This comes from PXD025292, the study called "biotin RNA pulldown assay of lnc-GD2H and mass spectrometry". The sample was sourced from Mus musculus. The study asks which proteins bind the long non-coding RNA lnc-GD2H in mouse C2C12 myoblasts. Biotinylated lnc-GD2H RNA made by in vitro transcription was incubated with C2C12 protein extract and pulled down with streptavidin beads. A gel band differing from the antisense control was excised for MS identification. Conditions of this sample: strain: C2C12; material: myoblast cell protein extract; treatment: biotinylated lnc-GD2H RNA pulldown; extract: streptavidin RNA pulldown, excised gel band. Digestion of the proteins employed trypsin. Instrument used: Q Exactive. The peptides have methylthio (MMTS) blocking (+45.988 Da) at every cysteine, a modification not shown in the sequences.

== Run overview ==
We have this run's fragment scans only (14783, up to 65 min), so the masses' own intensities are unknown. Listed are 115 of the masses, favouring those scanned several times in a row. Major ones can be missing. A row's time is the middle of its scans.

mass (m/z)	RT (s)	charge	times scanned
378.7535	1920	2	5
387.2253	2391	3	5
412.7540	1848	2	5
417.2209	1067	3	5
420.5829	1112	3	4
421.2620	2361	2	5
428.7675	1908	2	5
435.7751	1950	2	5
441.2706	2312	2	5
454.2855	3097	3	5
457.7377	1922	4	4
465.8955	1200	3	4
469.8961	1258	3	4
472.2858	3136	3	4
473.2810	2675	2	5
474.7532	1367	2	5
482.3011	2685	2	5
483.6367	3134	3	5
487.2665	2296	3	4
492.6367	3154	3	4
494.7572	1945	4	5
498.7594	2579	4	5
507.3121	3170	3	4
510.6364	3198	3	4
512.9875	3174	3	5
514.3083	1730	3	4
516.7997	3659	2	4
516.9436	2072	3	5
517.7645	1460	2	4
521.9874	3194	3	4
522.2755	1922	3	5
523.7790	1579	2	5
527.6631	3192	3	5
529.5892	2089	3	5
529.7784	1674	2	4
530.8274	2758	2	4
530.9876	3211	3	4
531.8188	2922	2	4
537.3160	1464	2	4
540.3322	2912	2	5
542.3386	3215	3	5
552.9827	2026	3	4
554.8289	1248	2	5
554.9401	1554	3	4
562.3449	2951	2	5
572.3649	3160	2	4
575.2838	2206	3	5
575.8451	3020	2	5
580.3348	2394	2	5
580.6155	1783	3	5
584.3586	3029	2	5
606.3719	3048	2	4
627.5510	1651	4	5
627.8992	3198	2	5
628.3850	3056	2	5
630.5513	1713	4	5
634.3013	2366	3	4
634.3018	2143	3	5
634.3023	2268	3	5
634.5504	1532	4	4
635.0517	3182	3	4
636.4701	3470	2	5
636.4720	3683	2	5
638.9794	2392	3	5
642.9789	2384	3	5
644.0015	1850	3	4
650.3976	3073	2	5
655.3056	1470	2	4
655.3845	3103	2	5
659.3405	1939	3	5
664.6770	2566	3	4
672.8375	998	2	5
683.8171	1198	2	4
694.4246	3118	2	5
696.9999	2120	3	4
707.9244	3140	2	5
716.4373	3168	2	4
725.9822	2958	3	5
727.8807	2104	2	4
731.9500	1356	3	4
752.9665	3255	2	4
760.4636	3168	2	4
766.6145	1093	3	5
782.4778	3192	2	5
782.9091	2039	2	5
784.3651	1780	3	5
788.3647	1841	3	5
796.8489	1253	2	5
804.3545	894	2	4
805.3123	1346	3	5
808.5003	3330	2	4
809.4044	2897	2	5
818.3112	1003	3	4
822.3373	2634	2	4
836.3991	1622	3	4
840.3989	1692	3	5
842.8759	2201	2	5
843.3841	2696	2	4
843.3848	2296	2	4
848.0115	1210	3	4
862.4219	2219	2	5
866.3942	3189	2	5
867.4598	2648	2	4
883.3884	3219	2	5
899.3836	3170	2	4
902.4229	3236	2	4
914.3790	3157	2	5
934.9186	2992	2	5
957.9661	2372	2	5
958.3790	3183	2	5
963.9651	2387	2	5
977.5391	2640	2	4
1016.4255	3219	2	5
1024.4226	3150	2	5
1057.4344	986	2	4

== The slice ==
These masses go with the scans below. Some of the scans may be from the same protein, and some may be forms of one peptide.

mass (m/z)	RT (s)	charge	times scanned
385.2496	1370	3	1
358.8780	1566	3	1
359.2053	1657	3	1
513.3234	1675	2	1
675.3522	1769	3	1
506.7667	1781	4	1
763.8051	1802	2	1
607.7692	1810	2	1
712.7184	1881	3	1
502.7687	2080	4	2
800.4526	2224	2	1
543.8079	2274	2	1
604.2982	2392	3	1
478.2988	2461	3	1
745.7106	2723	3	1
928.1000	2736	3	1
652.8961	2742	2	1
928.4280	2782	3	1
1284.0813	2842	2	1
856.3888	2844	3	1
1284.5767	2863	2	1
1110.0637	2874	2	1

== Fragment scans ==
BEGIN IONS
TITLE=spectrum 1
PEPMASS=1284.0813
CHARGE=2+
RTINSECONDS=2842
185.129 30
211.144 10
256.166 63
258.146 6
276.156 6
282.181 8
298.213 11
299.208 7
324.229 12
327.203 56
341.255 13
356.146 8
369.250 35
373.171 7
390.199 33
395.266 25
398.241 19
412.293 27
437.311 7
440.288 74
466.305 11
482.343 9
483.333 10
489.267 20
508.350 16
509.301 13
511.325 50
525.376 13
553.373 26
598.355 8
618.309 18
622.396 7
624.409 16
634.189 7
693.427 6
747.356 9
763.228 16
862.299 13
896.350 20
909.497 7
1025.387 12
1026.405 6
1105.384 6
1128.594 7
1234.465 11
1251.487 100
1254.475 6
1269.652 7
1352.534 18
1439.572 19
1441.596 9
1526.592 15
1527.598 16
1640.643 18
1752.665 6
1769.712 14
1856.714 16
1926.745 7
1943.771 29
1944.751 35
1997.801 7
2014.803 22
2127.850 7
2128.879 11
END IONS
What it could be:
  LAALALASSENSSTPEECEEVNEK, 99%
Explained peaks:
* 185.13 = b2
* 256.17 = b3
* 258.15 = y2-H2O
* 276.16 = y2
* 298.21 = int. LAL
* 327.20 = int. AALA
* 341.26 = a4
* 356.15 = int. PEE
* 369.25 = b4
* 373.17 = y3-NH3
* 390.20 = y3
* 412.29 = a5
* 440.29 = b5
* 489.27 = y4
* 525.38 = a6
* 553.37 = b6
* 618.31 = y5
* 624.41 = b7
* 634.19 = int. PEECE
* 693.43 = b8-H2O
* 747.36 = y6
* 763.23 = int. PEECEE
* 896.35 = y7
* 909.50 = b10-H2O
* 1025.39 = y8
* 1128.59 = b12
* 1234.47 = y10-NH3
* 1251.49 = y10
* 1352.53 = y11
* 1439.57 = y12
* 1526.59 = y13
* 1527.60 = y13 isotope
* 1640.64 = y14
* 1752.67 = y15-NH3
* 1856.71 = y16
* 1926.75 = y17-NH3
* 1943.77 = y17
* 2014.80 = y18
* 2127.85 = y19

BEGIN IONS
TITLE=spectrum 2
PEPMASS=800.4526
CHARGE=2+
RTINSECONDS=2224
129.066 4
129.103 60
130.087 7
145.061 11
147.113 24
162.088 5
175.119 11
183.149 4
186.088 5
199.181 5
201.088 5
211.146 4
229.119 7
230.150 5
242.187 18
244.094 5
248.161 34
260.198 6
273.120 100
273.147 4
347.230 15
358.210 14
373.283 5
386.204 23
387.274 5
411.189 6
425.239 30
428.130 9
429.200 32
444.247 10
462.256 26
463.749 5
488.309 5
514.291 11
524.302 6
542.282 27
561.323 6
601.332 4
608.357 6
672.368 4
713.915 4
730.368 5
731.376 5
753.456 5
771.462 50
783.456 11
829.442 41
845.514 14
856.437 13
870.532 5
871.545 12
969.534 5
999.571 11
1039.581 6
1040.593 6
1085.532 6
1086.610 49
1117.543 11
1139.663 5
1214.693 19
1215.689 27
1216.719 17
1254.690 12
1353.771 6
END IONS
What it could be:
  SGQIKSEVPLVDVTK, 99%
Explained peaks:
* 129.10 = y1-H2O
* 130.09 = y1-NH3
* 145.06 = b2
* 147.11 = y1
* 183.15 = int. PL-CO
* 186.09 = int. GQ
* 211.15 = int. PL
* 229.12 = int. EV
* 230.15 = y2-H2O
* 242.19 = int. IK
* 248.16 = y2
* 273.12 = b3
* 347.23 = y3
* 358.21 = a4
* 386.20 = b4
* 425.24 = int. PLVD
* 444.25 = y4-H2O
* 462.26 = y4
* 463.75 = b9++
* 561.32 = y5
* 601.33 = b6
* 730.37 = b7
* 753.46 = y7-H2O
* 771.46 = y7
* 829.44 = b8
* 870.53 = y8
* 999.57 = y9
* 1039.58 = b10
* 1040.59 = b10 isotope
* 1086.61 = y10
* 1214.69 = y11
* 1215.69 = y11 isotope

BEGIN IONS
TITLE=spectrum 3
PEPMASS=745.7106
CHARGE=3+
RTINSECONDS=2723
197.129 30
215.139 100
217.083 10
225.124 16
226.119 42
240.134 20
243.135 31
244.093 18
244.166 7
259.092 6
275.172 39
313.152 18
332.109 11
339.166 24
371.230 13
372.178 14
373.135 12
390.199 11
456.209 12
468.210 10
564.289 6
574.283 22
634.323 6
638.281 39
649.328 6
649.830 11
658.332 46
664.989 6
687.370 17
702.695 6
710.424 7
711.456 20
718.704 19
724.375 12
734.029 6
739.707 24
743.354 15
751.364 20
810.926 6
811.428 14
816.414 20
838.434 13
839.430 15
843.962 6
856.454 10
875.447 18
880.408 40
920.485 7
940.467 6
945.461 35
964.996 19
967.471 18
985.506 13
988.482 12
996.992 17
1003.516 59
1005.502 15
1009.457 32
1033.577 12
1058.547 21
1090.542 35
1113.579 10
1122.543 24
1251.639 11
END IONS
What it could be:
  ELNEEKLEKLEEITM(ox)DGAK, 99%
Explained peaks:
* 215.14 = a2
* 225.12 = b2-H2O
* 243.14 = b2
* 244.09 = int. NE
* 259.09 = int. EE
* 275.17 = y3
* 339.17 = b3-H2O
* 371.23 = int. EKL
* 372.18 = b6++
* 373.14 = int. NEE
* 390.20 = y4
* 468.21 = b4-H2O
* 574.28 = y6-CH4SO
* 638.28 = y6
* 687.37 = y7-CH4SO
* 702.70 = y18+++
* 724.38 = precursor-CH4SO+++
* 739.71 = precursor-H2O+++
* 743.35 = b6
* 751.36 = y7
* 810.93 = y14++
* 816.41 = y8-CH4SO
* 838.43 = b7-H2O
* 856.45 = b7
* 875.45 = y15++
* 880.41 = y8
* 965.00 = y17-CH4SO++
* 967.47 = b8-H2O
* 988.48 = y17-NH3++
* 996.99 = y17++
* 1009.46 = y9
* 1113.58 = b9
* 1122.54 = y10

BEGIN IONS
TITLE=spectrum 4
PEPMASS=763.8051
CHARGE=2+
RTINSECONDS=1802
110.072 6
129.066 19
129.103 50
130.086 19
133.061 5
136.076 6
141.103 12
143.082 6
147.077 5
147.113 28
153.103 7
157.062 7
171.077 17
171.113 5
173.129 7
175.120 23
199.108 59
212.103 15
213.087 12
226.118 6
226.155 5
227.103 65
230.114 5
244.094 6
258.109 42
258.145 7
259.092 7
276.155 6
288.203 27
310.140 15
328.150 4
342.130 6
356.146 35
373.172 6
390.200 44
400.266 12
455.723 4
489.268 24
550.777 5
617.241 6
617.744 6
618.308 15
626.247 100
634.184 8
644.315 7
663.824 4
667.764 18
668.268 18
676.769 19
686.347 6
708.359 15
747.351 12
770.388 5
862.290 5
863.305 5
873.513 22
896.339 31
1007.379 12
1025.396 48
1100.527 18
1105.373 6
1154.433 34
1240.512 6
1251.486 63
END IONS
Compared with scan 1, the neutral mass is about 1040.55 Da lighter. Recurring here: scan 1's y2, y3, y4, y5, y6, y7, y8 and y10.
What it could be:
  SSTPEECEEVNEK, 99%
Explained peaks:
* 129.10 = y1-H2O
* 130.09 = y1-NH3
* 147.08 = a2
* 147.11 = y1
* 157.06 = b2-H2O
* 171.11 = int. TP-CO
* 199.11 = int. TP
* 227.10 = int. PE
* 244.09 = int. NE
* 258.11 = b3-H2O
* 258.15 = y2-H2O
* 259.09 = int. EE
* 276.16 = y2
* 310.14 = int. TPE-H2O
* 328.15 = int. TPE
* 356.15 = int. PEE
* 373.17 = b4
* 390.20 = y3
* 489.27 = y4
* 617.24 = y10-H2O++
* 617.74 = y10-H2O++ isotope
* 618.31 = y5
* 626.25 = y10++
* 634.18 = int. PEECE
* 667.76 = y11-H2O++
* 668.27 = y11-H2O++ isotope
* 676.77 = y11++
* 747.35 = y6
* 896.34 = y7
* 1007.38 = y8-H2O
* 1025.40 = y8
* 1154.43 = y9
* 1251.49 = y10

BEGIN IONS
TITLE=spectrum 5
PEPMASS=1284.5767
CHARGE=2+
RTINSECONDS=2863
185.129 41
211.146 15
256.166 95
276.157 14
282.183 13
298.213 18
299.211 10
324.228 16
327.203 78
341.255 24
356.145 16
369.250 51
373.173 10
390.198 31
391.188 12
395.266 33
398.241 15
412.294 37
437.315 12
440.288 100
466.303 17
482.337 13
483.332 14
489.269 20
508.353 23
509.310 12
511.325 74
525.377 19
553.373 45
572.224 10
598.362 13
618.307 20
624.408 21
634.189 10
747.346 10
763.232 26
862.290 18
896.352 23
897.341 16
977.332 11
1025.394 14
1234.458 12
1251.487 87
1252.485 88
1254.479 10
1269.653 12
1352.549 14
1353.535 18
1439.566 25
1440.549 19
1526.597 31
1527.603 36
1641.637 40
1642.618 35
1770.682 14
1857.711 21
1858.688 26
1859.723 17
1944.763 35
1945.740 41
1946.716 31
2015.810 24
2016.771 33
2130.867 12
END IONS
Relative to scan 1, the neutral mass is about 0.99 Da heavier. The peaks in common include that scan's y5, y6, y7, y8, y10, y11, y12 and y13. Moved by the same mass: that scan's y14 to 1641.64, y16 to 1857.71, y17 to 1944.76.
What it could be:
  LAALALASSEN(deam)SSTPEECEEVNEK, 95%
Explained peaks:
* 185.13 = b2
* 256.17 = b3
* 276.16 = y2
* 298.21 = int. LAL
* 327.20 = int. AALA
* 341.26 = a4
* 356.15 = int. PEE
* 369.25 = b4
* 373.17 = y3-NH3
* 390.20 = y3
* 412.29 = a5
* 440.29 = b5
* 489.27 = y4
* 525.38 = a6
* 553.37 = b6
* 618.31 = y5
* 624.41 = b7
* 634.19 = int. PEECE
* 747.35 = y6
* 763.23 = int. PEECEE
* 896.35 = y7
* 1025.39 = y8
* 1234.46 = y10-NH3
* 1251.49 = y10
* 1252.49 = y10 isotope
* 1352.55 = y11
* 1439.57 = y12
* 1526.60 = y13
* 1527.60 = y13 isotope
* 1641.64 = y14
* 1770.68 = y15
* 1857.71 = y16
* 1944.76 = y17

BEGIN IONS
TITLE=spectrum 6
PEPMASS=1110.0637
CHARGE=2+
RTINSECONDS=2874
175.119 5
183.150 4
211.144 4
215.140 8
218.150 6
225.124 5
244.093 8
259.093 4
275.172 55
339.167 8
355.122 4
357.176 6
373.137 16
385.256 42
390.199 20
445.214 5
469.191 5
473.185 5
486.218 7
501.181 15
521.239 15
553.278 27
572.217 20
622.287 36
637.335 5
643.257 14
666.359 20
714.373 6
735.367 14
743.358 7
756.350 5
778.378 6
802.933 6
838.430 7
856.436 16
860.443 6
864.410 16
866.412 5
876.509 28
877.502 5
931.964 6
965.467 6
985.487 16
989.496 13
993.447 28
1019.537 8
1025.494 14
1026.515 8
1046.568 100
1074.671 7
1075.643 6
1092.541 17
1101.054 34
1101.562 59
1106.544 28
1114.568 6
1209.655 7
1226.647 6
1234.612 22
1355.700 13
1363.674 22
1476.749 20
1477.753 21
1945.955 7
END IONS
Compared with scan 3, the neutral mass is about 16.00 Da lighter. The peaks in common include that scan's b6, b7, y3 and y4. Moved by the same mass: scan 3's y6 to 622.29, y7 to 735.37, y8 to 864.41, y9 to 993.45, y10 to 1106.54.
What it could be:
  ELNEEKLEKLEEITMDGAK, 99%
Explained peaks:
* 215.14 = a2
* 218.15 = y2
* 225.12 = b2-H2O
* 244.09 = int. NE
* 259.09 = int. EE
* 275.17 = y3
* 339.17 = b3-H2O
* 355.12 = int. NEE-H2O
* 357.18 = b3
* 373.14 = int. NEE
* 390.20 = y4
* 469.19 = b4-NH3
* 486.22 = b4
* 521.24 = y5
* 622.29 = y6
* 735.37 = y7
* 743.36 = b6
* 802.93 = y14++
* 838.43 = b7-H2O
* 856.44 = b7
* 864.41 = y8
* 931.96 = y16++
* 985.49 = b8
* 993.45 = y9
* 1101.05 = precursor-H2O++
* 1101.56 = precursor-NH3++
* 1106.54 = y10
* 1209.66 = b10-NH3
* 1226.65 = b10
* 1234.61 = y11
* 1355.70 = b11
* 1363.67 = y12
* 1476.75 = y13
* 1477.75 = y13 isotope

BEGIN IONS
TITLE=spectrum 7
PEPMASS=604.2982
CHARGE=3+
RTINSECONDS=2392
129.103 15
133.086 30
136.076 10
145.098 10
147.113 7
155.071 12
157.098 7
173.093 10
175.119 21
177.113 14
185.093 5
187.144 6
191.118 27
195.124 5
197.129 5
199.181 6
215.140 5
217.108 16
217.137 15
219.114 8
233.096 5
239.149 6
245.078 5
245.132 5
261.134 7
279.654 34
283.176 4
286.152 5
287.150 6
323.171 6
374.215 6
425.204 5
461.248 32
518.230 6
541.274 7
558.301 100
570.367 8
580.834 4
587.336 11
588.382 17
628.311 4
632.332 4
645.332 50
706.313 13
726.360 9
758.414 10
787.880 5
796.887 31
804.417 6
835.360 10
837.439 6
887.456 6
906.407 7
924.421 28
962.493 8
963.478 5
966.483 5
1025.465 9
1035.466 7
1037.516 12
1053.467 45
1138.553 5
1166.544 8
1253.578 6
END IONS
What it could be:
  AFTGREFDELSPSAQR, 99%
Explained peaks:
* 157.10 = int. SP-CO
* 175.12 = y1
* 185.09 = int. SP
* 191.12 = a2
* 219.11 = b2
* 245.08 = int. DE
* 279.65 = y5++
* 286.15 = y2-NH3
* 323.17 = y6++
* 374.22 = y3
* 461.25 = y4
* 518.23 = b9-H2O++
* 541.27 = y5-NH3
* 558.30 = y5
* 628.31 = y6-NH3
* 645.33 = y6
* 758.41 = y7
* 787.88 = y14-H2O++
* 796.89 = y14++
* 887.46 = y8
* 906.41 = b8-H2O
* 924.42 = b8
* 1025.47 = a9
* 1053.47 = b9
* 1138.55 = a10
* 1166.54 = b10
* 1253.58 = b11

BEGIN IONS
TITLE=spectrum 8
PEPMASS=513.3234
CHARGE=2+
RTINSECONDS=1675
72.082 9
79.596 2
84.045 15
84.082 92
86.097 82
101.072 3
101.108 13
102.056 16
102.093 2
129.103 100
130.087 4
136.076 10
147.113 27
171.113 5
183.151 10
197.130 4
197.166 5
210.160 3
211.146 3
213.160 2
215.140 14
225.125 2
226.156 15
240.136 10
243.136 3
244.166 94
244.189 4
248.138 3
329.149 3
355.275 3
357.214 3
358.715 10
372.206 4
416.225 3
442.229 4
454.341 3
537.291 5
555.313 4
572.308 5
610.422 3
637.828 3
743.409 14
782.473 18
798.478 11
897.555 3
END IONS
What it could be:
  KVLLGVGDPK, 99%
Explained peaks:
* 72.08 = imm. V
* 84.08 = imm. K-NH3
* 86.10 = imm. L/I
* 101.11 = a1
* 129.10 = y1-H2O
* 130.09 = y1-NH3
* 147.11 = y1
* 171.11 = int. LG
* 210.16 = b2-H2O
* 211.15 = b2-NH3
* 213.16 = int. VL
* 226.16 = y2-H2O
* 244.17 = y2
* 329.15 = int. GVGD
* 454.34 = b4
* 572.31 = y6
* 610.42 = b6
* 782.47 = b8
* 798.48 = y8
* 897.56 = y9

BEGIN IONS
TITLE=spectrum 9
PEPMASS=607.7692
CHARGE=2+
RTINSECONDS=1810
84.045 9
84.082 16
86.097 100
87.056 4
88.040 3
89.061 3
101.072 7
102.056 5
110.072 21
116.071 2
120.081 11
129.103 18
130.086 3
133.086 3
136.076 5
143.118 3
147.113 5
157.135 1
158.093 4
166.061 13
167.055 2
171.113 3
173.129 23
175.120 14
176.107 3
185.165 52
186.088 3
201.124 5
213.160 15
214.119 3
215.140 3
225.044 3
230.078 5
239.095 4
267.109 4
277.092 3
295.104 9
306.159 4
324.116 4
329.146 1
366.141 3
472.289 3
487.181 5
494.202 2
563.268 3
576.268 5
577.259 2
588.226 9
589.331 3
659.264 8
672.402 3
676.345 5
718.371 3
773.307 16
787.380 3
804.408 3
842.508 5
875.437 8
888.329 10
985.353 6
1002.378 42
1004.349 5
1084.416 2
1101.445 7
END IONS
What it could be:
  IVNDNATYCR, 99%
Explained peaks:
* 86.10 = imm. L/I
* 87.06 = imm. N
* 88.04 = imm. D
* 136.08 = imm. Y
* 158.09 = y1-NH3
* 175.12 = y1
* 185.17 = a2
* 186.09 = int. NA
* 213.16 = b2
* 214.12 = int. VN
* 230.08 = int. ND
* 324.12 = y2
* 329.15 = int. VND
* 487.18 = y3
* 588.23 = y4
* 659.26 = y5
* 773.31 = y6
* 888.33 = y7
* 985.35 = y8-NH3
* 1002.38 = y8
* 1084.42 = y9-NH3
* 1101.45 = y9

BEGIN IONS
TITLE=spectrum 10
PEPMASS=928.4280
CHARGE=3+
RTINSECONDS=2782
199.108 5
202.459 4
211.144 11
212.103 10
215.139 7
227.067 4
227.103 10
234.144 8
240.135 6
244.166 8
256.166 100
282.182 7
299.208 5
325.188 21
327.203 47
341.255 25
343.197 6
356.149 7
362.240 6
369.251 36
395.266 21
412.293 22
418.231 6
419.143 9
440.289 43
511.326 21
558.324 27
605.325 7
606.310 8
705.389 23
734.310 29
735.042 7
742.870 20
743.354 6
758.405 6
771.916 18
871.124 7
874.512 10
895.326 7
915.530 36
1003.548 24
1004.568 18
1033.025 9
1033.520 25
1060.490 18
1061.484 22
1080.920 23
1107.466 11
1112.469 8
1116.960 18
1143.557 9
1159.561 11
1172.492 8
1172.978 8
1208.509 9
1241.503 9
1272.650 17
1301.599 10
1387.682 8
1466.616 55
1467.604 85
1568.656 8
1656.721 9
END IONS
Compared with scan 5, the neutral mass is about 215.12 Da heavier. Recurring here: scan 5's b3, b4 and b5.
What it could be:
  LAALALASSENSSTPEECEEVN(deam)EKSK, 85%
Explained peaks:
* 234.14 = y2
* 256.17 = b3
* 327.20 = int. AALA
* 341.26 = a4
* 343.20 = int. ALAS
* 356.15 = int. PEE
* 362.24 = y3
* 369.25 = b4
* 412.29 = a5
* 440.29 = b5
* 606.31 = y5
* 705.39 = y6
* 734.31 = y12++
* 1112.47 = y9
* 1172.49 = y21++
* 1241.50 = y10
* 1467.60 = y12
* 1568.66 = y13

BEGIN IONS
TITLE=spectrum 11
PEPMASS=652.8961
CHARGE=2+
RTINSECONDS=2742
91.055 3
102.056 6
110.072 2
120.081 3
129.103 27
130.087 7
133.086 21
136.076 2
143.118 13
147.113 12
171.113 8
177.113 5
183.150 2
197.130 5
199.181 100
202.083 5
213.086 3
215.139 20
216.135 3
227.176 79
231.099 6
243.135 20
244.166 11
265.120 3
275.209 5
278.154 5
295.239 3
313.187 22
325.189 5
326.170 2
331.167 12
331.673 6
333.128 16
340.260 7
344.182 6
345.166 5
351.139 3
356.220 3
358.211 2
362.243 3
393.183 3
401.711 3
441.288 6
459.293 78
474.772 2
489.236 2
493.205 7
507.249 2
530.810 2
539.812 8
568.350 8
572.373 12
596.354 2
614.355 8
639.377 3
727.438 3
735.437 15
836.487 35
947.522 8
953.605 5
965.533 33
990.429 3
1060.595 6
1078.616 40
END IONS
What it could be:
  LLLETYLPSKK, 99%
Explained peaks:
* 102.06 = imm. E
* 129.10 = y1-H2O
* 130.09 = y1-NH3
* 136.08 = imm. Y
* 147.11 = y1
* 199.18 = a2
* 213.09 = int. ET-H2O
* 215.14 = int. LE-CO
* 216.14 = int. SK
* 227.18 = b2
* 231.10 = int. ET
* 243.14 = int. LE
* 265.12 = int. TY
* 275.21 = y2
* 313.19 = int. PSK
* 326.17 = int. LET-H2O
* 340.26 = b3
* 344.18 = int. LET
* 356.22 = int. LLE
* 362.24 = y3
* 441.29 = y4-H2O
* 459.29 = y4
* 507.25 = int. LETY
* 530.81 = y9-H2O++
* 539.81 = y9++
* 572.37 = y5
* 596.35 = y10++
* 735.44 = y6
* 836.49 = y7
* 947.52 = y8-H2O
* 965.53 = y8
* 1078.62 = y9

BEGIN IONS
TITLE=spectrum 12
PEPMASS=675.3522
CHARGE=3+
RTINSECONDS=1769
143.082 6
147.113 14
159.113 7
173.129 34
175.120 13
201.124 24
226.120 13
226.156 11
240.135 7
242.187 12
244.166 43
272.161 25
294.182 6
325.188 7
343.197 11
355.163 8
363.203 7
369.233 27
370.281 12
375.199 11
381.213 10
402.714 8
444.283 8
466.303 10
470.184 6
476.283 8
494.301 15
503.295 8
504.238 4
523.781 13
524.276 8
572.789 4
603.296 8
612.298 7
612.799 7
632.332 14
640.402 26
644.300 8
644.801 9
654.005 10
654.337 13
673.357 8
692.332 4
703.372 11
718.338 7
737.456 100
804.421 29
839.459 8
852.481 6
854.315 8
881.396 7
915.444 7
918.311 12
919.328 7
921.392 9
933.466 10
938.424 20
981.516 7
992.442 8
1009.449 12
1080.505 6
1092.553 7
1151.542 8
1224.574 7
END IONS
What it could be:
  KLKPQEN(deam)GM(ox)EDPPVSLPK, 90%
Explained peaks:
* 147.11 = y1
* 226.16 = y2-H2O
* 242.19 = b2
* 244.17 = y2
* 294.18 = int. PPV
* 355.16 = int. PQE
* 369.23 = y7++
* 370.28 = b3
* 381.21 = int. PPVS
* 444.28 = y4
* 494.30 = int. PPVSL
* 640.40 = y6
* 644.30 = b11++
* 644.80 = b11++ isotope
* 737.46 = y7
* 839.46 = b7
* 852.48 = y8
* 981.52 = y9

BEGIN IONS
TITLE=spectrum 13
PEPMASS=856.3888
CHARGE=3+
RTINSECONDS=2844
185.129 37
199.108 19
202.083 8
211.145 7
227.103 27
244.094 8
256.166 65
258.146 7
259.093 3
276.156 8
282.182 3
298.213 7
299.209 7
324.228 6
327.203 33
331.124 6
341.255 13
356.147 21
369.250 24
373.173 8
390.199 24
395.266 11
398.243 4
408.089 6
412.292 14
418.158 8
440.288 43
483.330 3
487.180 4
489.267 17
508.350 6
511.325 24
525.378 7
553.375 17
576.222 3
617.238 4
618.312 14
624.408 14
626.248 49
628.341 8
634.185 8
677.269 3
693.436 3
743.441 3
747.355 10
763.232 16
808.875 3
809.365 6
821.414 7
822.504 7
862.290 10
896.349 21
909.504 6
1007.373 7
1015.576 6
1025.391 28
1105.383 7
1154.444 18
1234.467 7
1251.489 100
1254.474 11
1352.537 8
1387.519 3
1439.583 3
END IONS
Same neutral mass as scan 1, in a different charge state and at about the same time. Recurring here: scan 1's y3, y4, y5, y6, y7, y8, y10 and y11.
What it could be:
  LAALALASSENSSTPEECEEVNEK, 99%
Explained peaks:
* 185.13 = b2
* 199.11 = int. TP
* 202.08 = int. NS
* 227.10 = int. PE
* 244.09 = int. EN
* 256.17 = b3
* 258.15 = y2-H2O
* 259.09 = int. EE
* 276.16 = y2
* 298.21 = int. LAL
* 327.20 = int. AALA
* 331.12 = int. SEN
* 341.26 = a4
* 356.15 = int. PEE
* 369.25 = b4
* 373.17 = y3-NH3
* 390.20 = y3
* 408.09 = int. EEC
* 412.29 = a5
* 418.16 = int. SSEN
* 440.29 = b5
* 489.27 = y4
* 525.38 = a6
* 553.38 = b6
* 617.24 = y10-H2O++
* 618.31 = y5
* 624.41 = b7
* 626.25 = y10++
* 634.19 = int. PEECE
* 693.44 = b8-H2O
* 747.36 = y6
* 763.23 = int. PEECEE
* 896.35 = y7
* 909.50 = b10-H2O
* 1025.39 = y8
* 1154.44 = y9
* 1234.47 = y10-NH3
* 1251.49 = y10
* 1352.54 = y11

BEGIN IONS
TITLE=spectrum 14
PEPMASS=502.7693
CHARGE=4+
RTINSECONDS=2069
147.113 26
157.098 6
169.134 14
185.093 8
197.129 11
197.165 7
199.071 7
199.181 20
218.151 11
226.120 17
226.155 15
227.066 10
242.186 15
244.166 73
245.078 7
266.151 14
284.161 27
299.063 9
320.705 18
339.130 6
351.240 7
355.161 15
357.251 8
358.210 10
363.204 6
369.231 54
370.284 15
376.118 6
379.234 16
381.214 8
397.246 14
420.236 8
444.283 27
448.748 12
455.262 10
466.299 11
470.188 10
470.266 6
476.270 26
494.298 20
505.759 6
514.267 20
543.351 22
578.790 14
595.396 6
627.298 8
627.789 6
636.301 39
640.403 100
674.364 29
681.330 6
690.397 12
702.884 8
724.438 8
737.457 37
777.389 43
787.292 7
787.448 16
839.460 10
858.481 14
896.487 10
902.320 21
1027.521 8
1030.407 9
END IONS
Against scan 12, this peptide measures about 15.99 Da lighter. Shared peaks include that scan's b3, b7, y1, y2, y4, y6, y7 and y7++. Shifted by that mass, divided by the ion's charge: that scan's b11++ to 636.30.
What it could be:
  KLKPQEN(deam)GMEDPPVSLPK, 98%
Explained peaks:
* 147.11 = y1
* 169.13 = int. PV-CO
* 197.13 = int. PV
* 226.12 = int. PQ
* 226.16 = y2-H2O
* 227.07 = int. EN(deam)-H2O
* 242.19 = b2
* 244.17 = y2
* 245.08 = int. EN(deam)
* 266.15 = int. PVS-H2O
* 284.16 = int. PVS
* 320.71 = y6++
* 355.16 = int. PQE
* 357.25 = y3
* 369.23 = y7++
* 370.28 = b3
* 376.12 = int. MED
* 381.21 = int. PPVS
* 397.25 = int. PVSL
* 420.24 = b7++
* 444.28 = y4
* 448.75 = b8++
* 470.19 = int. PQEN(deam)
* 494.30 = int. PPVSL
* 505.76 = b9-NH3++
* 514.27 = b9++
* 543.35 = y5
* 578.79 = b10++
* 595.40 = b5
* 627.30 = b11-H2O++
* 627.79 = b11-NH3++
* 636.30 = b11++
* 640.40 = y6
* 724.44 = b6
* 737.46 = y7
* 839.46 = b7
* 896.49 = b8
* 1027.52 = b9

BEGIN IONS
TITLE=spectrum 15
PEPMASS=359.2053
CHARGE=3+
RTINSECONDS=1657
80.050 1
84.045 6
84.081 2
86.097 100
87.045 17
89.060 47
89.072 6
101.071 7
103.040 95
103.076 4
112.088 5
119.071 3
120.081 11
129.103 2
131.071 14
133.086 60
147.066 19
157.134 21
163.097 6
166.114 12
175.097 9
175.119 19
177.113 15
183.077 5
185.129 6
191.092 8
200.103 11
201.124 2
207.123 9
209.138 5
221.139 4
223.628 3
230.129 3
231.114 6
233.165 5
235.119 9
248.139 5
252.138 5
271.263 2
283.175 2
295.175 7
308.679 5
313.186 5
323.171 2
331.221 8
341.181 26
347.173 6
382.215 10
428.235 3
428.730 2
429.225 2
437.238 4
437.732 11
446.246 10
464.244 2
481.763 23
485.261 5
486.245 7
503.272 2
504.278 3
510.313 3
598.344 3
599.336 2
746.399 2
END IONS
What it could be:
  LAQFIGN(deam)RR, 99%
Explained peaks:
* 84.05 = imm. Q-NH3
* 86.10 = imm. L/I
* 101.07 = imm. Q
* 112.09 = imm. R-NH3
* 120.08 = imm. F
* 157.13 = a2
* 166.11 = y2++
* 175.12 = y1
* 185.13 = b2
* 223.63 = y3++
* 252.14 = y4++
* 295.18 = b3-H2O
* 308.68 = y5++
* 313.19 = b3
* 331.22 = y2
* 347.17 = int. AQF
* 382.22 = y6++
* 428.24 = y3-H2O
* 429.23 = y3-NH3
* 437.73 = y7-NH3++
* 446.25 = y3
* 481.76 = y8++
* 485.26 = y4-H2O
* 486.25 = y4-NH3
* 503.27 = y4
* 746.40 = y6-NH3

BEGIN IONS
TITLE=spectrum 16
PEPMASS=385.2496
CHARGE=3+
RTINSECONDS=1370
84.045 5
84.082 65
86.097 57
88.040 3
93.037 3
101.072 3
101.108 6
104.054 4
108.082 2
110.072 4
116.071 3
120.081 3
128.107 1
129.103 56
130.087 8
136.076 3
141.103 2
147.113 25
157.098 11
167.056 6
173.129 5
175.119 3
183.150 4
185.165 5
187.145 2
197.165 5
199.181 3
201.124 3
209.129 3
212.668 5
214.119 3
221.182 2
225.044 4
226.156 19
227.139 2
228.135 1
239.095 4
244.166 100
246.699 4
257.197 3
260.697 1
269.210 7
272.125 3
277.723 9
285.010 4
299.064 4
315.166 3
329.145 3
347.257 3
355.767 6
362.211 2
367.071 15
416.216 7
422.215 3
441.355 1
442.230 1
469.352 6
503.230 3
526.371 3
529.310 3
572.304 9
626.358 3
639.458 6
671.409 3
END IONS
Relative to scan 8, the neutral mass is about 128.09 Da heavier. Recurring here: scan 8's y1, y2 and y6.
What it could be:
  KKVLLGVGDPK, 99%
Explained peaks:
* 84.08 = imm. K-NH3
* 86.10 = imm. L/I
* 88.04 = imm. D
* 101.11 = a1
* 129.10 = b2++
* 130.09 = y1-NH3
* 147.11 = y1
* 157.10 = int. GV
* 214.12 = int. GVG
* 226.16 = y2-H2O
* 227.14 = y2-NH3
* 244.17 = y2
* 257.20 = b2
* 272.13 = int. VGD
* 329.15 = int. GVGD
* 416.22 = y4
* 441.36 = a4
* 469.35 = b4
* 572.30 = y6
* 639.46 = b6

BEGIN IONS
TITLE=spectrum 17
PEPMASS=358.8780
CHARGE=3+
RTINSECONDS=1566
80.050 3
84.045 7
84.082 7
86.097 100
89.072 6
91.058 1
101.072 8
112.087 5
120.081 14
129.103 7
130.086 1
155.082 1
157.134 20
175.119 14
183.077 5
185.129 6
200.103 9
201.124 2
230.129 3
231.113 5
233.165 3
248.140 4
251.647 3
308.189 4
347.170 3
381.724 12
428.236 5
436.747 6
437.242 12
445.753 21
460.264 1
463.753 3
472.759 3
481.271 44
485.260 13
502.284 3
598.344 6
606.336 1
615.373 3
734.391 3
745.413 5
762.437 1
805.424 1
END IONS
Against scan 15, this peptide measures about 0.98 Da lighter. Recurring here: that scan's b2 and y1. Moved by the same mass, divided by the ion's charge: scan 15's y4 to 502.28, y4++ to 251.65, y5++ to 308.19, y6++ to 381.72, y8++ to 481.27.
What it could be:
  LAQFIGNRR, 99%
Explained peaks:
* 84.05 = imm. Q-NH3
* 86.10 = imm. L/I
* 101.07 = imm. Q
* 112.09 = imm. R-NH3
* 120.08 = imm. F
* 157.13 = a2
* 175.12 = y1
* 185.13 = b2
* 200.10 = int. AQ
* 251.65 = y4++
* 308.19 = y5++
* 347.17 = int. AQF
* 381.72 = y6++
* 428.24 = y3-NH3
* 437.24 = y7-NH3++
* 445.75 = y7++
* 472.76 = y8-NH3++
* 481.27 = y8++
* 485.26 = y4-NH3
* 502.28 = y4
* 598.34 = y5-NH3
* 615.37 = y5
* 745.41 = y6-NH3
* 762.44 = y6

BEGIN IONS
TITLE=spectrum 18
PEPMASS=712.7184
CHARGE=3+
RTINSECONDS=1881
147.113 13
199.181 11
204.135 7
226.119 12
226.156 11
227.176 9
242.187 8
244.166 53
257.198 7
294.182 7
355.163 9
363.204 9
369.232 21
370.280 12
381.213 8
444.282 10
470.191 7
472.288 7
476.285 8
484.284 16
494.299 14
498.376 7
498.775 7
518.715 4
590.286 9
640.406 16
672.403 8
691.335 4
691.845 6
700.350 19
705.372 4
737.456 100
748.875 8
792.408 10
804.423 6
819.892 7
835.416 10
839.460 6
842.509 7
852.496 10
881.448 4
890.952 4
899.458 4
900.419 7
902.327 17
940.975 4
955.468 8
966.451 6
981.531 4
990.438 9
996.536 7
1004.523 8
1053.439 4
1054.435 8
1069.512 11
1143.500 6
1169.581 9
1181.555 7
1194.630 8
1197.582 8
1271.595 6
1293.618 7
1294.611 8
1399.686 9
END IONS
Against scan 14, this peptide measures about 128.09 Da heavier. Shared peaks include that scan's y1, y2, y4, y6, y7 and y7++. Moved by the same mass, divided by the ion's charge: scan 14's b2 to 370.28 (b3 here), b3 to 498.38 (b4 here), b7++ to 484.28 (b8++ here), b11++ to 700.35 (b12++ here).
What it could be:
  KKLKPQEN(deam)GMEDPPVSLPK, 95%
Explained peaks:
* 147.11 = y1
* 226.12 = int. PQ
* 226.16 = y2-H2O
* 242.19 = int. KL
* 244.17 = y2
* 257.20 = b2
* 294.18 = int. PPV
* 355.16 = int. PQE
* 369.23 = y7++
* 370.28 = b3
* 381.21 = int. PPVS
* 444.28 = y4
* 470.19 = int. PQEN(deam)
* 484.28 = b8++
* 494.30 = int. PPVSL
* 498.38 = b4
* 640.41 = y6
* 691.34 = b12-H2O++
* 691.85 = b12-NH3++
* 700.35 = b12++
* 737.46 = y7
* 748.88 = b13++
* 819.89 = y15++
* 852.50 = y8
* 881.45 = b16-H2O++
* 981.53 = y9
* 1004.52 = y18++
* 1169.58 = y11
* 1399.69 = b12

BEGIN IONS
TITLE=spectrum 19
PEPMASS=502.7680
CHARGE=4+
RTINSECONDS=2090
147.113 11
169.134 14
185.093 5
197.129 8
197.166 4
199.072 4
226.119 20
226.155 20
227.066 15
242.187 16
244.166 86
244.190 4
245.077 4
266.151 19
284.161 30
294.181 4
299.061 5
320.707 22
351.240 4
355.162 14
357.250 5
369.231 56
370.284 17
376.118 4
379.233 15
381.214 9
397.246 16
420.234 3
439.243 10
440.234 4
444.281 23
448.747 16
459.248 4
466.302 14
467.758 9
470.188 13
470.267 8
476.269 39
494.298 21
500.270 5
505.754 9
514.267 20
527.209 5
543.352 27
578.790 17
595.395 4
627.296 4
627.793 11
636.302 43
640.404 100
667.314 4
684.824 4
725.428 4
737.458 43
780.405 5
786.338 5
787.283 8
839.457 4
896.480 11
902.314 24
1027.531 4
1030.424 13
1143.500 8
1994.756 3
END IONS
Same precursor as scan 14 and at about the same time. Recurring here: that scan's y2, y3, y4, y5, y6, y6++, y7 and y7++.
What it could be:
  KLKPQEN(deam)GMEDPPVSLPK, 90%
Explained peaks:
* 147.11 = y1
* 169.13 = int. PV-CO
* 197.13 = int. PV
* 226.12 = int. PQ
* 226.16 = y2-H2O
* 227.07 = int. EN(deam)-H2O
* 242.19 = b2
* 244.17 = y2
* 245.08 = int. EN(deam)
* 266.15 = int. PVS-H2O
* 284.16 = int. PVS
* 294.18 = int. PPV
* 320.71 = y6++
* 355.16 = int. PQE
* 357.25 = y3
* 369.23 = y7++
* 370.28 = b3
* 376.12 = int. MED
* 381.21 = int. PPVS
* 397.25 = int. PVSL
* 420.23 = b7++
* 440.23 = b8-NH3++
* 444.28 = y4
* 448.75 = b8++
* 470.19 = int. PQEN(deam)
* 494.30 = int. PPVSL
* 505.75 = b9-NH3++
* 514.27 = b9++
* 527.21 = int. PQEN(deam)G
* 543.35 = y5
* 578.79 = b10++
* 595.40 = b5
* 627.30 = b11-H2O++
* 627.79 = b11-NH3++
* 636.30 = b11++
* 640.40 = y6
* 684.82 = b12++
* 737.46 = y7
* 839.46 = b7
* 896.48 = b8
* 1027.53 = b9

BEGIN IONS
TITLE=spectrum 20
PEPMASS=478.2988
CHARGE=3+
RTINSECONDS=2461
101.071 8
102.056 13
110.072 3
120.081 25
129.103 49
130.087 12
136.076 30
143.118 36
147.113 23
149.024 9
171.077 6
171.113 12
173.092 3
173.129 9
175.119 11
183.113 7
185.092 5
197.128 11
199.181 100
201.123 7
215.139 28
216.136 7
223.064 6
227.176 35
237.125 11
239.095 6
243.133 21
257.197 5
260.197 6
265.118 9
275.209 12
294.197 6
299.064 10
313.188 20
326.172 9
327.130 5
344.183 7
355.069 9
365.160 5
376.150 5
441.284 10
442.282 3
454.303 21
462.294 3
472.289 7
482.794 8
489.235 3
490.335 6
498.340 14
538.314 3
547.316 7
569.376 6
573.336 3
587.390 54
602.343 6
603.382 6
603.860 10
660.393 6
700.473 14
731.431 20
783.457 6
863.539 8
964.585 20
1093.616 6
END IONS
Relative to scan 11, this peptide measures about 128.10 Da heavier. Recurring here: scan 11's b2, y1 and y2. Moved by the same mass: that scan's y3 to 490.34 (y4 here), y4 to 587.39 (y5 here), y5 to 700.47 (y6 here), y6 to 863.54 (y7 here), y7 to 964.59 (y8 here).
What it could be:
  LLLETYLPSKKK, 99%
Explained peaks:
* 102.06 = imm. E
* 129.10 = y1-H2O
* 130.09 = y1-NH3
* 136.08 = imm. Y
* 147.11 = y1
* 185.09 = int. PS
* 199.18 = a2
* 215.14 = int. LE-CO
* 216.14 = int. SK
* 227.18 = b2
* 237.13 = int. TY-CO
* 243.13 = int. LE
* 257.20 = y2-H2O
* 265.12 = int. TY
* 275.21 = y2
* 294.20 = y5++
* 313.19 = int. PSK
* 326.17 = int. LET-H2O
* 344.18 = int. LET
* 441.28 = int. PSKK
* 472.29 = precursor-H2O+++
* 482.79 = y8++
* 490.34 = y4
* 538.31 = y9-H2O++
* 547.32 = y9++
* 569.38 = y5-H2O
* 587.39 = y5
* 603.86 = y10++
* 700.47 = y6
* 863.54 = y7
* 964.59 = y8
* 1093.62 = y9

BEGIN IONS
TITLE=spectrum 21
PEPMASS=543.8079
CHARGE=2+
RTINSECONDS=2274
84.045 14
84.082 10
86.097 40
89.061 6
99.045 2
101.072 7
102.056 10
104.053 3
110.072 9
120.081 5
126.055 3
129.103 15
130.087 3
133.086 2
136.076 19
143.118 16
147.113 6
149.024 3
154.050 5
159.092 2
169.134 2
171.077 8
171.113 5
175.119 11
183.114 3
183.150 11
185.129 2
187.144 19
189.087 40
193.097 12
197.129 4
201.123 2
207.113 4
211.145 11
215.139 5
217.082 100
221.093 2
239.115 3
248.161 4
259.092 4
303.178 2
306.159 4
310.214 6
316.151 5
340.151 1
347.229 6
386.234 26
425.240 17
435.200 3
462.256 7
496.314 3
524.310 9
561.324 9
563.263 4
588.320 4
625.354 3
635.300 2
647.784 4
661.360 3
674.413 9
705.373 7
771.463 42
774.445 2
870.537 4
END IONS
Against scan 2, the neutral mass is about 513.29 Da lighter. Recurring here: scan 2's y1, y2, y3, y4, y5, y7 and y8. Shifted by that mass: that scan's b7 to 217.08 (b2 here), b8 to 316.15 (b3 here).
What it could be:
  SEVPLVDVTK, 99%
Explained peaks:
* 84.05 = imm. E-H2O
* 84.08 = imm. K-NH3
* 86.10 = imm. L/I
* 102.06 = imm. E
* 129.10 = y1-H2O
* 130.09 = y1-NH3
* 147.11 = y1
* 169.13 = int. VP-CO
* 183.11 = int. VT-H2O
* 183.15 = int. PL-CO
* 189.09 = a2
* 197.13 = int. VP
* 201.12 = int. VT
* 211.15 = int. PL
* 217.08 = b2
* 248.16 = y2
* 310.21 = int. VPL
* 316.15 = b3
* 347.23 = y3
* 386.23 = y7++
* 425.24 = int. PLVD
* 462.26 = y4
* 524.31 = int. PLVDV
* 561.32 = y5
* 625.35 = b6
* 674.41 = y6
* 771.46 = y7
* 870.54 = y8

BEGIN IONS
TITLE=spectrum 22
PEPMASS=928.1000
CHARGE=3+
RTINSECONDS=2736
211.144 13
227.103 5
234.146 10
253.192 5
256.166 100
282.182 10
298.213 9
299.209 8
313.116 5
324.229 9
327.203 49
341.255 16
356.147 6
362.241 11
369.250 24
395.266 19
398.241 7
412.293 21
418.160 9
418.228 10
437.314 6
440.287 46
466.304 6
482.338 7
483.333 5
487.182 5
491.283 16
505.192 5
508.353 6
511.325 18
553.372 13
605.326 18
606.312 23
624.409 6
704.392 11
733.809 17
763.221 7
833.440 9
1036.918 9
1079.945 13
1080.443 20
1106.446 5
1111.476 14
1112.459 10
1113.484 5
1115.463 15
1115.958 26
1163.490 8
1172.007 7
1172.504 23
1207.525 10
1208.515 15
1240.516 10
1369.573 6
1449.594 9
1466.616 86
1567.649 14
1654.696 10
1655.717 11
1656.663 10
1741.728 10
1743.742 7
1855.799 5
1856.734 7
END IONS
Compared with scan 10, this peptide measures about 0.98 Da lighter. The peaks in common include that scan's b3, b4, b5, y2 and y3. Shifted by that mass: that scan's y5 to 605.33, y6 to 704.39, y9 to 1111.48, y10 to 1240.52, y12 to 1466.62.
What it could be:
  LAALALASSENSSTPEECEEVNEKSK, 99%
Explained peaks:
* 227.10 = int. PE
* 234.15 = y2
* 256.17 = b3
* 298.21 = int. LAL
* 327.20 = int. AALA
* 341.26 = a4
* 356.15 = int. PEE
* 362.24 = y3
* 369.25 = b4
* 412.29 = a5
* 418.16 = int. SSEN
* 440.29 = b5
* 491.28 = y4
* 553.37 = b6
* 605.33 = y5
* 624.41 = b7
* 704.39 = y6
* 733.81 = y12++
* 833.44 = y7
* 1079.95 = y19++
* 1080.44 = y19++ isotope
* 1111.48 = y9
* 1115.46 = y20++
* 1115.96 = y20++ isotope
* 1163.49 = y21-NH3++
* 1172.01 = y21++
* 1207.53 = y22++
* 1240.52 = y10
* 1369.57 = y11
* 1449.59 = y12-NH3
* 1466.62 = y12
* 1654.70 = y14
* 1741.73 = y15

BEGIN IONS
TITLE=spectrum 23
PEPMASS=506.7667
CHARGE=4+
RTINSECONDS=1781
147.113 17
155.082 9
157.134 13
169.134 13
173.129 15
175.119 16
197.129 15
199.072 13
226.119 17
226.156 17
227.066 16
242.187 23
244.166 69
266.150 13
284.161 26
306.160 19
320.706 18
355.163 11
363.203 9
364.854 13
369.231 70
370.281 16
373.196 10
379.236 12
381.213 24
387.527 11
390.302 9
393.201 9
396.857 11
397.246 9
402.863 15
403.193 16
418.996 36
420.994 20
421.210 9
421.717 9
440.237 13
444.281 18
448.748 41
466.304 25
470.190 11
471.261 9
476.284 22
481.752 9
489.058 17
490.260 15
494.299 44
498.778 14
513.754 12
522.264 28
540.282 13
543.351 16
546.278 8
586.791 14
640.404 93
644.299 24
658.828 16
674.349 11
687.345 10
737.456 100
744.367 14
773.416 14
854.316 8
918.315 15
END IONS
The same neutral mass as scan 12, in a different charge state and at about the same time. Shared peaks include that scan's b3, b11++, y1, y2, y4, y6, y7 and y7++.
What it could be:
  KLKPQEN(deam)GM(ox)EDPPVSLPK, 85%
Explained peaks:
* 147.11 = y1
* 169.13 = int. PV-CO
* 197.13 = int. PV
* 226.12 = int. PQ
* 226.16 = y2-H2O
* 242.19 = b2
* 244.17 = y2
* 266.15 = int. PVS-H2O
* 284.16 = int. PVS
* 320.71 = y6++
* 355.16 = int. PQE
* 369.23 = y7++
* 370.28 = b3
* 381.21 = int. PPVS
* 397.25 = int. PVSL
* 440.24 = b8-NH3++
* 444.28 = y4
* 448.75 = b8++
* 470.19 = int. PQEN(deam)
* 494.30 = int. PPVSL
* 513.75 = b9-NH3++
* 522.26 = b9++
* 543.35 = y5
* 586.79 = b10++
* 640.40 = y6
* 644.30 = b11++
* 737.46 = y7

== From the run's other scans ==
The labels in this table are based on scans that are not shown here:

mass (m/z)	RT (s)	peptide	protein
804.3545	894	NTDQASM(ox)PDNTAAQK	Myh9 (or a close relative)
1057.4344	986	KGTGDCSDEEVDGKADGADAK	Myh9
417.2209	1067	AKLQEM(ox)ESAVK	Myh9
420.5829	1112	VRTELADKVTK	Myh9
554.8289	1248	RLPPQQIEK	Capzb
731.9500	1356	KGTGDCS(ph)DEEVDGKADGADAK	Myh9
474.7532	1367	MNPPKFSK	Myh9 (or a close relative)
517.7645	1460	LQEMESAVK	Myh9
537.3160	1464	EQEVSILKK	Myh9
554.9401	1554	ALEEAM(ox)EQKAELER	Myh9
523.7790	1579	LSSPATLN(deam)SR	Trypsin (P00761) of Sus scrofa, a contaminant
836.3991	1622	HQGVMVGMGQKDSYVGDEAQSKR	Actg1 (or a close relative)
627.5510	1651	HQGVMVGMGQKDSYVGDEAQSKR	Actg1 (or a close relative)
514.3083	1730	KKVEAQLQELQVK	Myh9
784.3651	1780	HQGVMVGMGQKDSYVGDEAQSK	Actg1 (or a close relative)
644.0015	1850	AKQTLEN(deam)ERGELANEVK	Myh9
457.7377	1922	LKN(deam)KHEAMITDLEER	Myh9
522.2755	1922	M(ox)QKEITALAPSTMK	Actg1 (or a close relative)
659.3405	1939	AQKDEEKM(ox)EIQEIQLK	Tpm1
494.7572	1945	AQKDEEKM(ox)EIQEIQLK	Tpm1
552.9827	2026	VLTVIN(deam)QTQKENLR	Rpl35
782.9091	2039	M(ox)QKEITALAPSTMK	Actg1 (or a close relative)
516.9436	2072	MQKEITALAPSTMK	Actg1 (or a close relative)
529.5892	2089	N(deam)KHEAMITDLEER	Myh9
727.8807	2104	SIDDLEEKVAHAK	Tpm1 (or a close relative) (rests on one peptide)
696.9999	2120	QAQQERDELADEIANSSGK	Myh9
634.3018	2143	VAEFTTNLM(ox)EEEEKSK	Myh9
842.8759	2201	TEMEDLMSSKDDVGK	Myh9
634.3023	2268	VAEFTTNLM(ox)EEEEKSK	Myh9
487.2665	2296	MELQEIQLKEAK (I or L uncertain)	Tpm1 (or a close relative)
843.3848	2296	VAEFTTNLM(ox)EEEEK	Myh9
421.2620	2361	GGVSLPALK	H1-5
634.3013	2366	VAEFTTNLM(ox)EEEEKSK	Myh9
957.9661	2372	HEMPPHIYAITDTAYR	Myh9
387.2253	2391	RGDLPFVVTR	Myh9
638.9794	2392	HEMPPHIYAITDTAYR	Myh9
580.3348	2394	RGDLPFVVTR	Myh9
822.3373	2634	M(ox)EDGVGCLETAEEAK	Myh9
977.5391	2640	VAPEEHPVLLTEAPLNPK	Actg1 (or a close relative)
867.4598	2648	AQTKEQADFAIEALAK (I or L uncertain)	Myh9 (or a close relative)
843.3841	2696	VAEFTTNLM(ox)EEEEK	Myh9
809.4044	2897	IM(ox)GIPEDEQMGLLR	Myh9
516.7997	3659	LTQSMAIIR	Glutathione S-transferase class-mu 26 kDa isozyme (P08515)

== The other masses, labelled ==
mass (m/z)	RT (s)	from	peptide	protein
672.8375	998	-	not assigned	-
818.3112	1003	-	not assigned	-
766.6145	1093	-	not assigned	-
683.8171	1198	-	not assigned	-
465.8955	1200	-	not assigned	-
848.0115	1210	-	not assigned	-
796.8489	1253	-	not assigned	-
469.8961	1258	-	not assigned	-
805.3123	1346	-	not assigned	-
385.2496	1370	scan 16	KKVLLGVGDPK	Nop56
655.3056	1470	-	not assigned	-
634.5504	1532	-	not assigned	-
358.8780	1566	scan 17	LAQFIGNRR	Nop56
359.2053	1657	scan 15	LAQFIGN(deam)RR	Nop56
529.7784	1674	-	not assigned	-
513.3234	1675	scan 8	KVLLGVGDPK	Nop56
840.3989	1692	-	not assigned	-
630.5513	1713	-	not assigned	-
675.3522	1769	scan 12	KLKPQEN(deam)GM(ox)EDPPVSLPK	Nop56
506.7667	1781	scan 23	KLKPQEN(deam)GM(ox)EDPPVSLPK	Nop56
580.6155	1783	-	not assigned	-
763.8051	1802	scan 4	SSTPEECEEVNEK	Nop56
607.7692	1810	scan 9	IVNDNATYCR	Nop56
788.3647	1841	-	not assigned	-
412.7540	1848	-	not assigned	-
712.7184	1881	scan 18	KKLKPQEN(deam)GMEDPPVSLPK	Nop56
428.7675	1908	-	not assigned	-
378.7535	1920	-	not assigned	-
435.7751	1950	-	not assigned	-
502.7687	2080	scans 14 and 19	KLKPQEN(deam)GMEDPPVSLPK	Nop56
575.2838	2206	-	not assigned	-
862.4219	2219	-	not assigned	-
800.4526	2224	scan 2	SGQIKSEVPLVDVTK	Myo1b
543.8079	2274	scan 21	SEVPLVDVTK	Myo1b
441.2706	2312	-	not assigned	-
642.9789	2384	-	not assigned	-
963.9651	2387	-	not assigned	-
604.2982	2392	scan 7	AFTGREFDELSPSAQR	Atp2a2
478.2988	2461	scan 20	LLLETYLPSKKK	Nop56
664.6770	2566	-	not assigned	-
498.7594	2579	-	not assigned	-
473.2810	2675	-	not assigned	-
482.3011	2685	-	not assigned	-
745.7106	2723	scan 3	ELNEEKLEKLEEITM(ox)DGAK	Nop56
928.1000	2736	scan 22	LAALALASSENSSTPEECEEVNEKSK	Nop56
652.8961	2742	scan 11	LLLETYLPSKK	Nop56
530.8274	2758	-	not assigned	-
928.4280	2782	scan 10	LAALALASSENSSTPEECEEVN(deam)EKSK	Nop56
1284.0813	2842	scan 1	LAALALASSENSSTPEECEEVNEK	Nop56
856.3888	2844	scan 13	LAALALASSENSSTPEECEEVNEK	Nop56
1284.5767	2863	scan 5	LAALALASSEN(deam)SSTPEECEEVNEK	Nop56
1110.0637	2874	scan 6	ELNEEKLEKLEEITMDGAK	Nop56
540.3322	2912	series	probably an ethoxylated polymer, in a series with steps of C2H4O	-
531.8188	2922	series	probably an ethoxylated polymer, in a series with steps of C2H4O	-
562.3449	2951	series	probably an ethoxylated polymer, in a series with steps of C2H4O	-
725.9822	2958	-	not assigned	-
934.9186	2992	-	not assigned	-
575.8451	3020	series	probably an ethoxylated polymer, in a series with steps of C2H4O	-
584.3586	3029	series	probably an ethoxylated polymer, in a series with steps of C2H4O	-
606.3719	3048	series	probably an ethoxylated polymer, in a series with steps of C2H4O	-
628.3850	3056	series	probably an ethoxylated polymer, in a series with steps of C2H4O	-
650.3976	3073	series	probably an ethoxylated polymer, in a series with steps of C2H4O	-
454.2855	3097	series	probably an ethoxylated polymer, in a series with steps of C2H4O	-
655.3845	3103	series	probably an ethoxylated polymer, in a series with steps of C2H4O	-
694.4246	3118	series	probably an ethoxylated polymer, in a series with steps of C2H4O	-
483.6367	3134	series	probably an ethoxylated polymer, in a series with steps of C2H4O	-
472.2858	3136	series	probably an ethoxylated polymer, in a series with steps of C2H4O	-
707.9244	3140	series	probably an ethoxylated polymer, in a series with steps of C2H4O	-
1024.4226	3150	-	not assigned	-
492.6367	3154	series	probably an ethoxylated polymer, in a series with steps of C2H4O	-
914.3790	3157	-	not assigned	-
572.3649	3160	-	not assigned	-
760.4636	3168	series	probably an ethoxylated polymer, in a series with steps of C2H4O	-
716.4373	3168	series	probably an ethoxylated polymer, in a series with steps of C2H4O	-
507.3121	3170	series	probably an ethoxylated polymer, in a series with steps of C2H4O	-
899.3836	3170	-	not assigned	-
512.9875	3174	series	probably an ethoxylated polymer, in a series with steps of C2H4O	-
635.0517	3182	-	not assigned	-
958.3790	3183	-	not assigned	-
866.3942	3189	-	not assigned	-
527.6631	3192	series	probably an ethoxylated polymer, in a series with steps of C2H4O	-
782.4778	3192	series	probably an ethoxylated polymer, in a series with steps of C2H4O	-
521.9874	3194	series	probably an ethoxylated polymer, in a series with steps of C2H4O	-
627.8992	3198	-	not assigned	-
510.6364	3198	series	probably an ethoxylated polymer, in a series with steps of C2H4O	-
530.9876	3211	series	probably an ethoxylated polymer, in a series with steps of C2H4O	-
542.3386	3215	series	probably an ethoxylated polymer, in a series with steps of C2H4O	-
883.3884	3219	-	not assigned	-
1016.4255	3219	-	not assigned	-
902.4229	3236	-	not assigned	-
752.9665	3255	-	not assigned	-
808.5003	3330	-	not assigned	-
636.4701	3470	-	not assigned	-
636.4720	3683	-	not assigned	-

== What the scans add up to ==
- Scans 1, 3, 4, 5, 6, 8, 9, 10, 11, 12, 13, 14, 15, 16, 17, 18, 19, 20, 22 and 23: 12 peptides of Nucleolar protein 56 (Nop56, Q9D6Z1). These scans cover residues 78-99, 203-240, 454-479 and 482-500 of its 580 residues.
- Scans 2 and 21: 2 peptides of Unconventional myosin-Ib (Myo1b, P46735). These scans cover residues 993-1007 of its 1107 residues.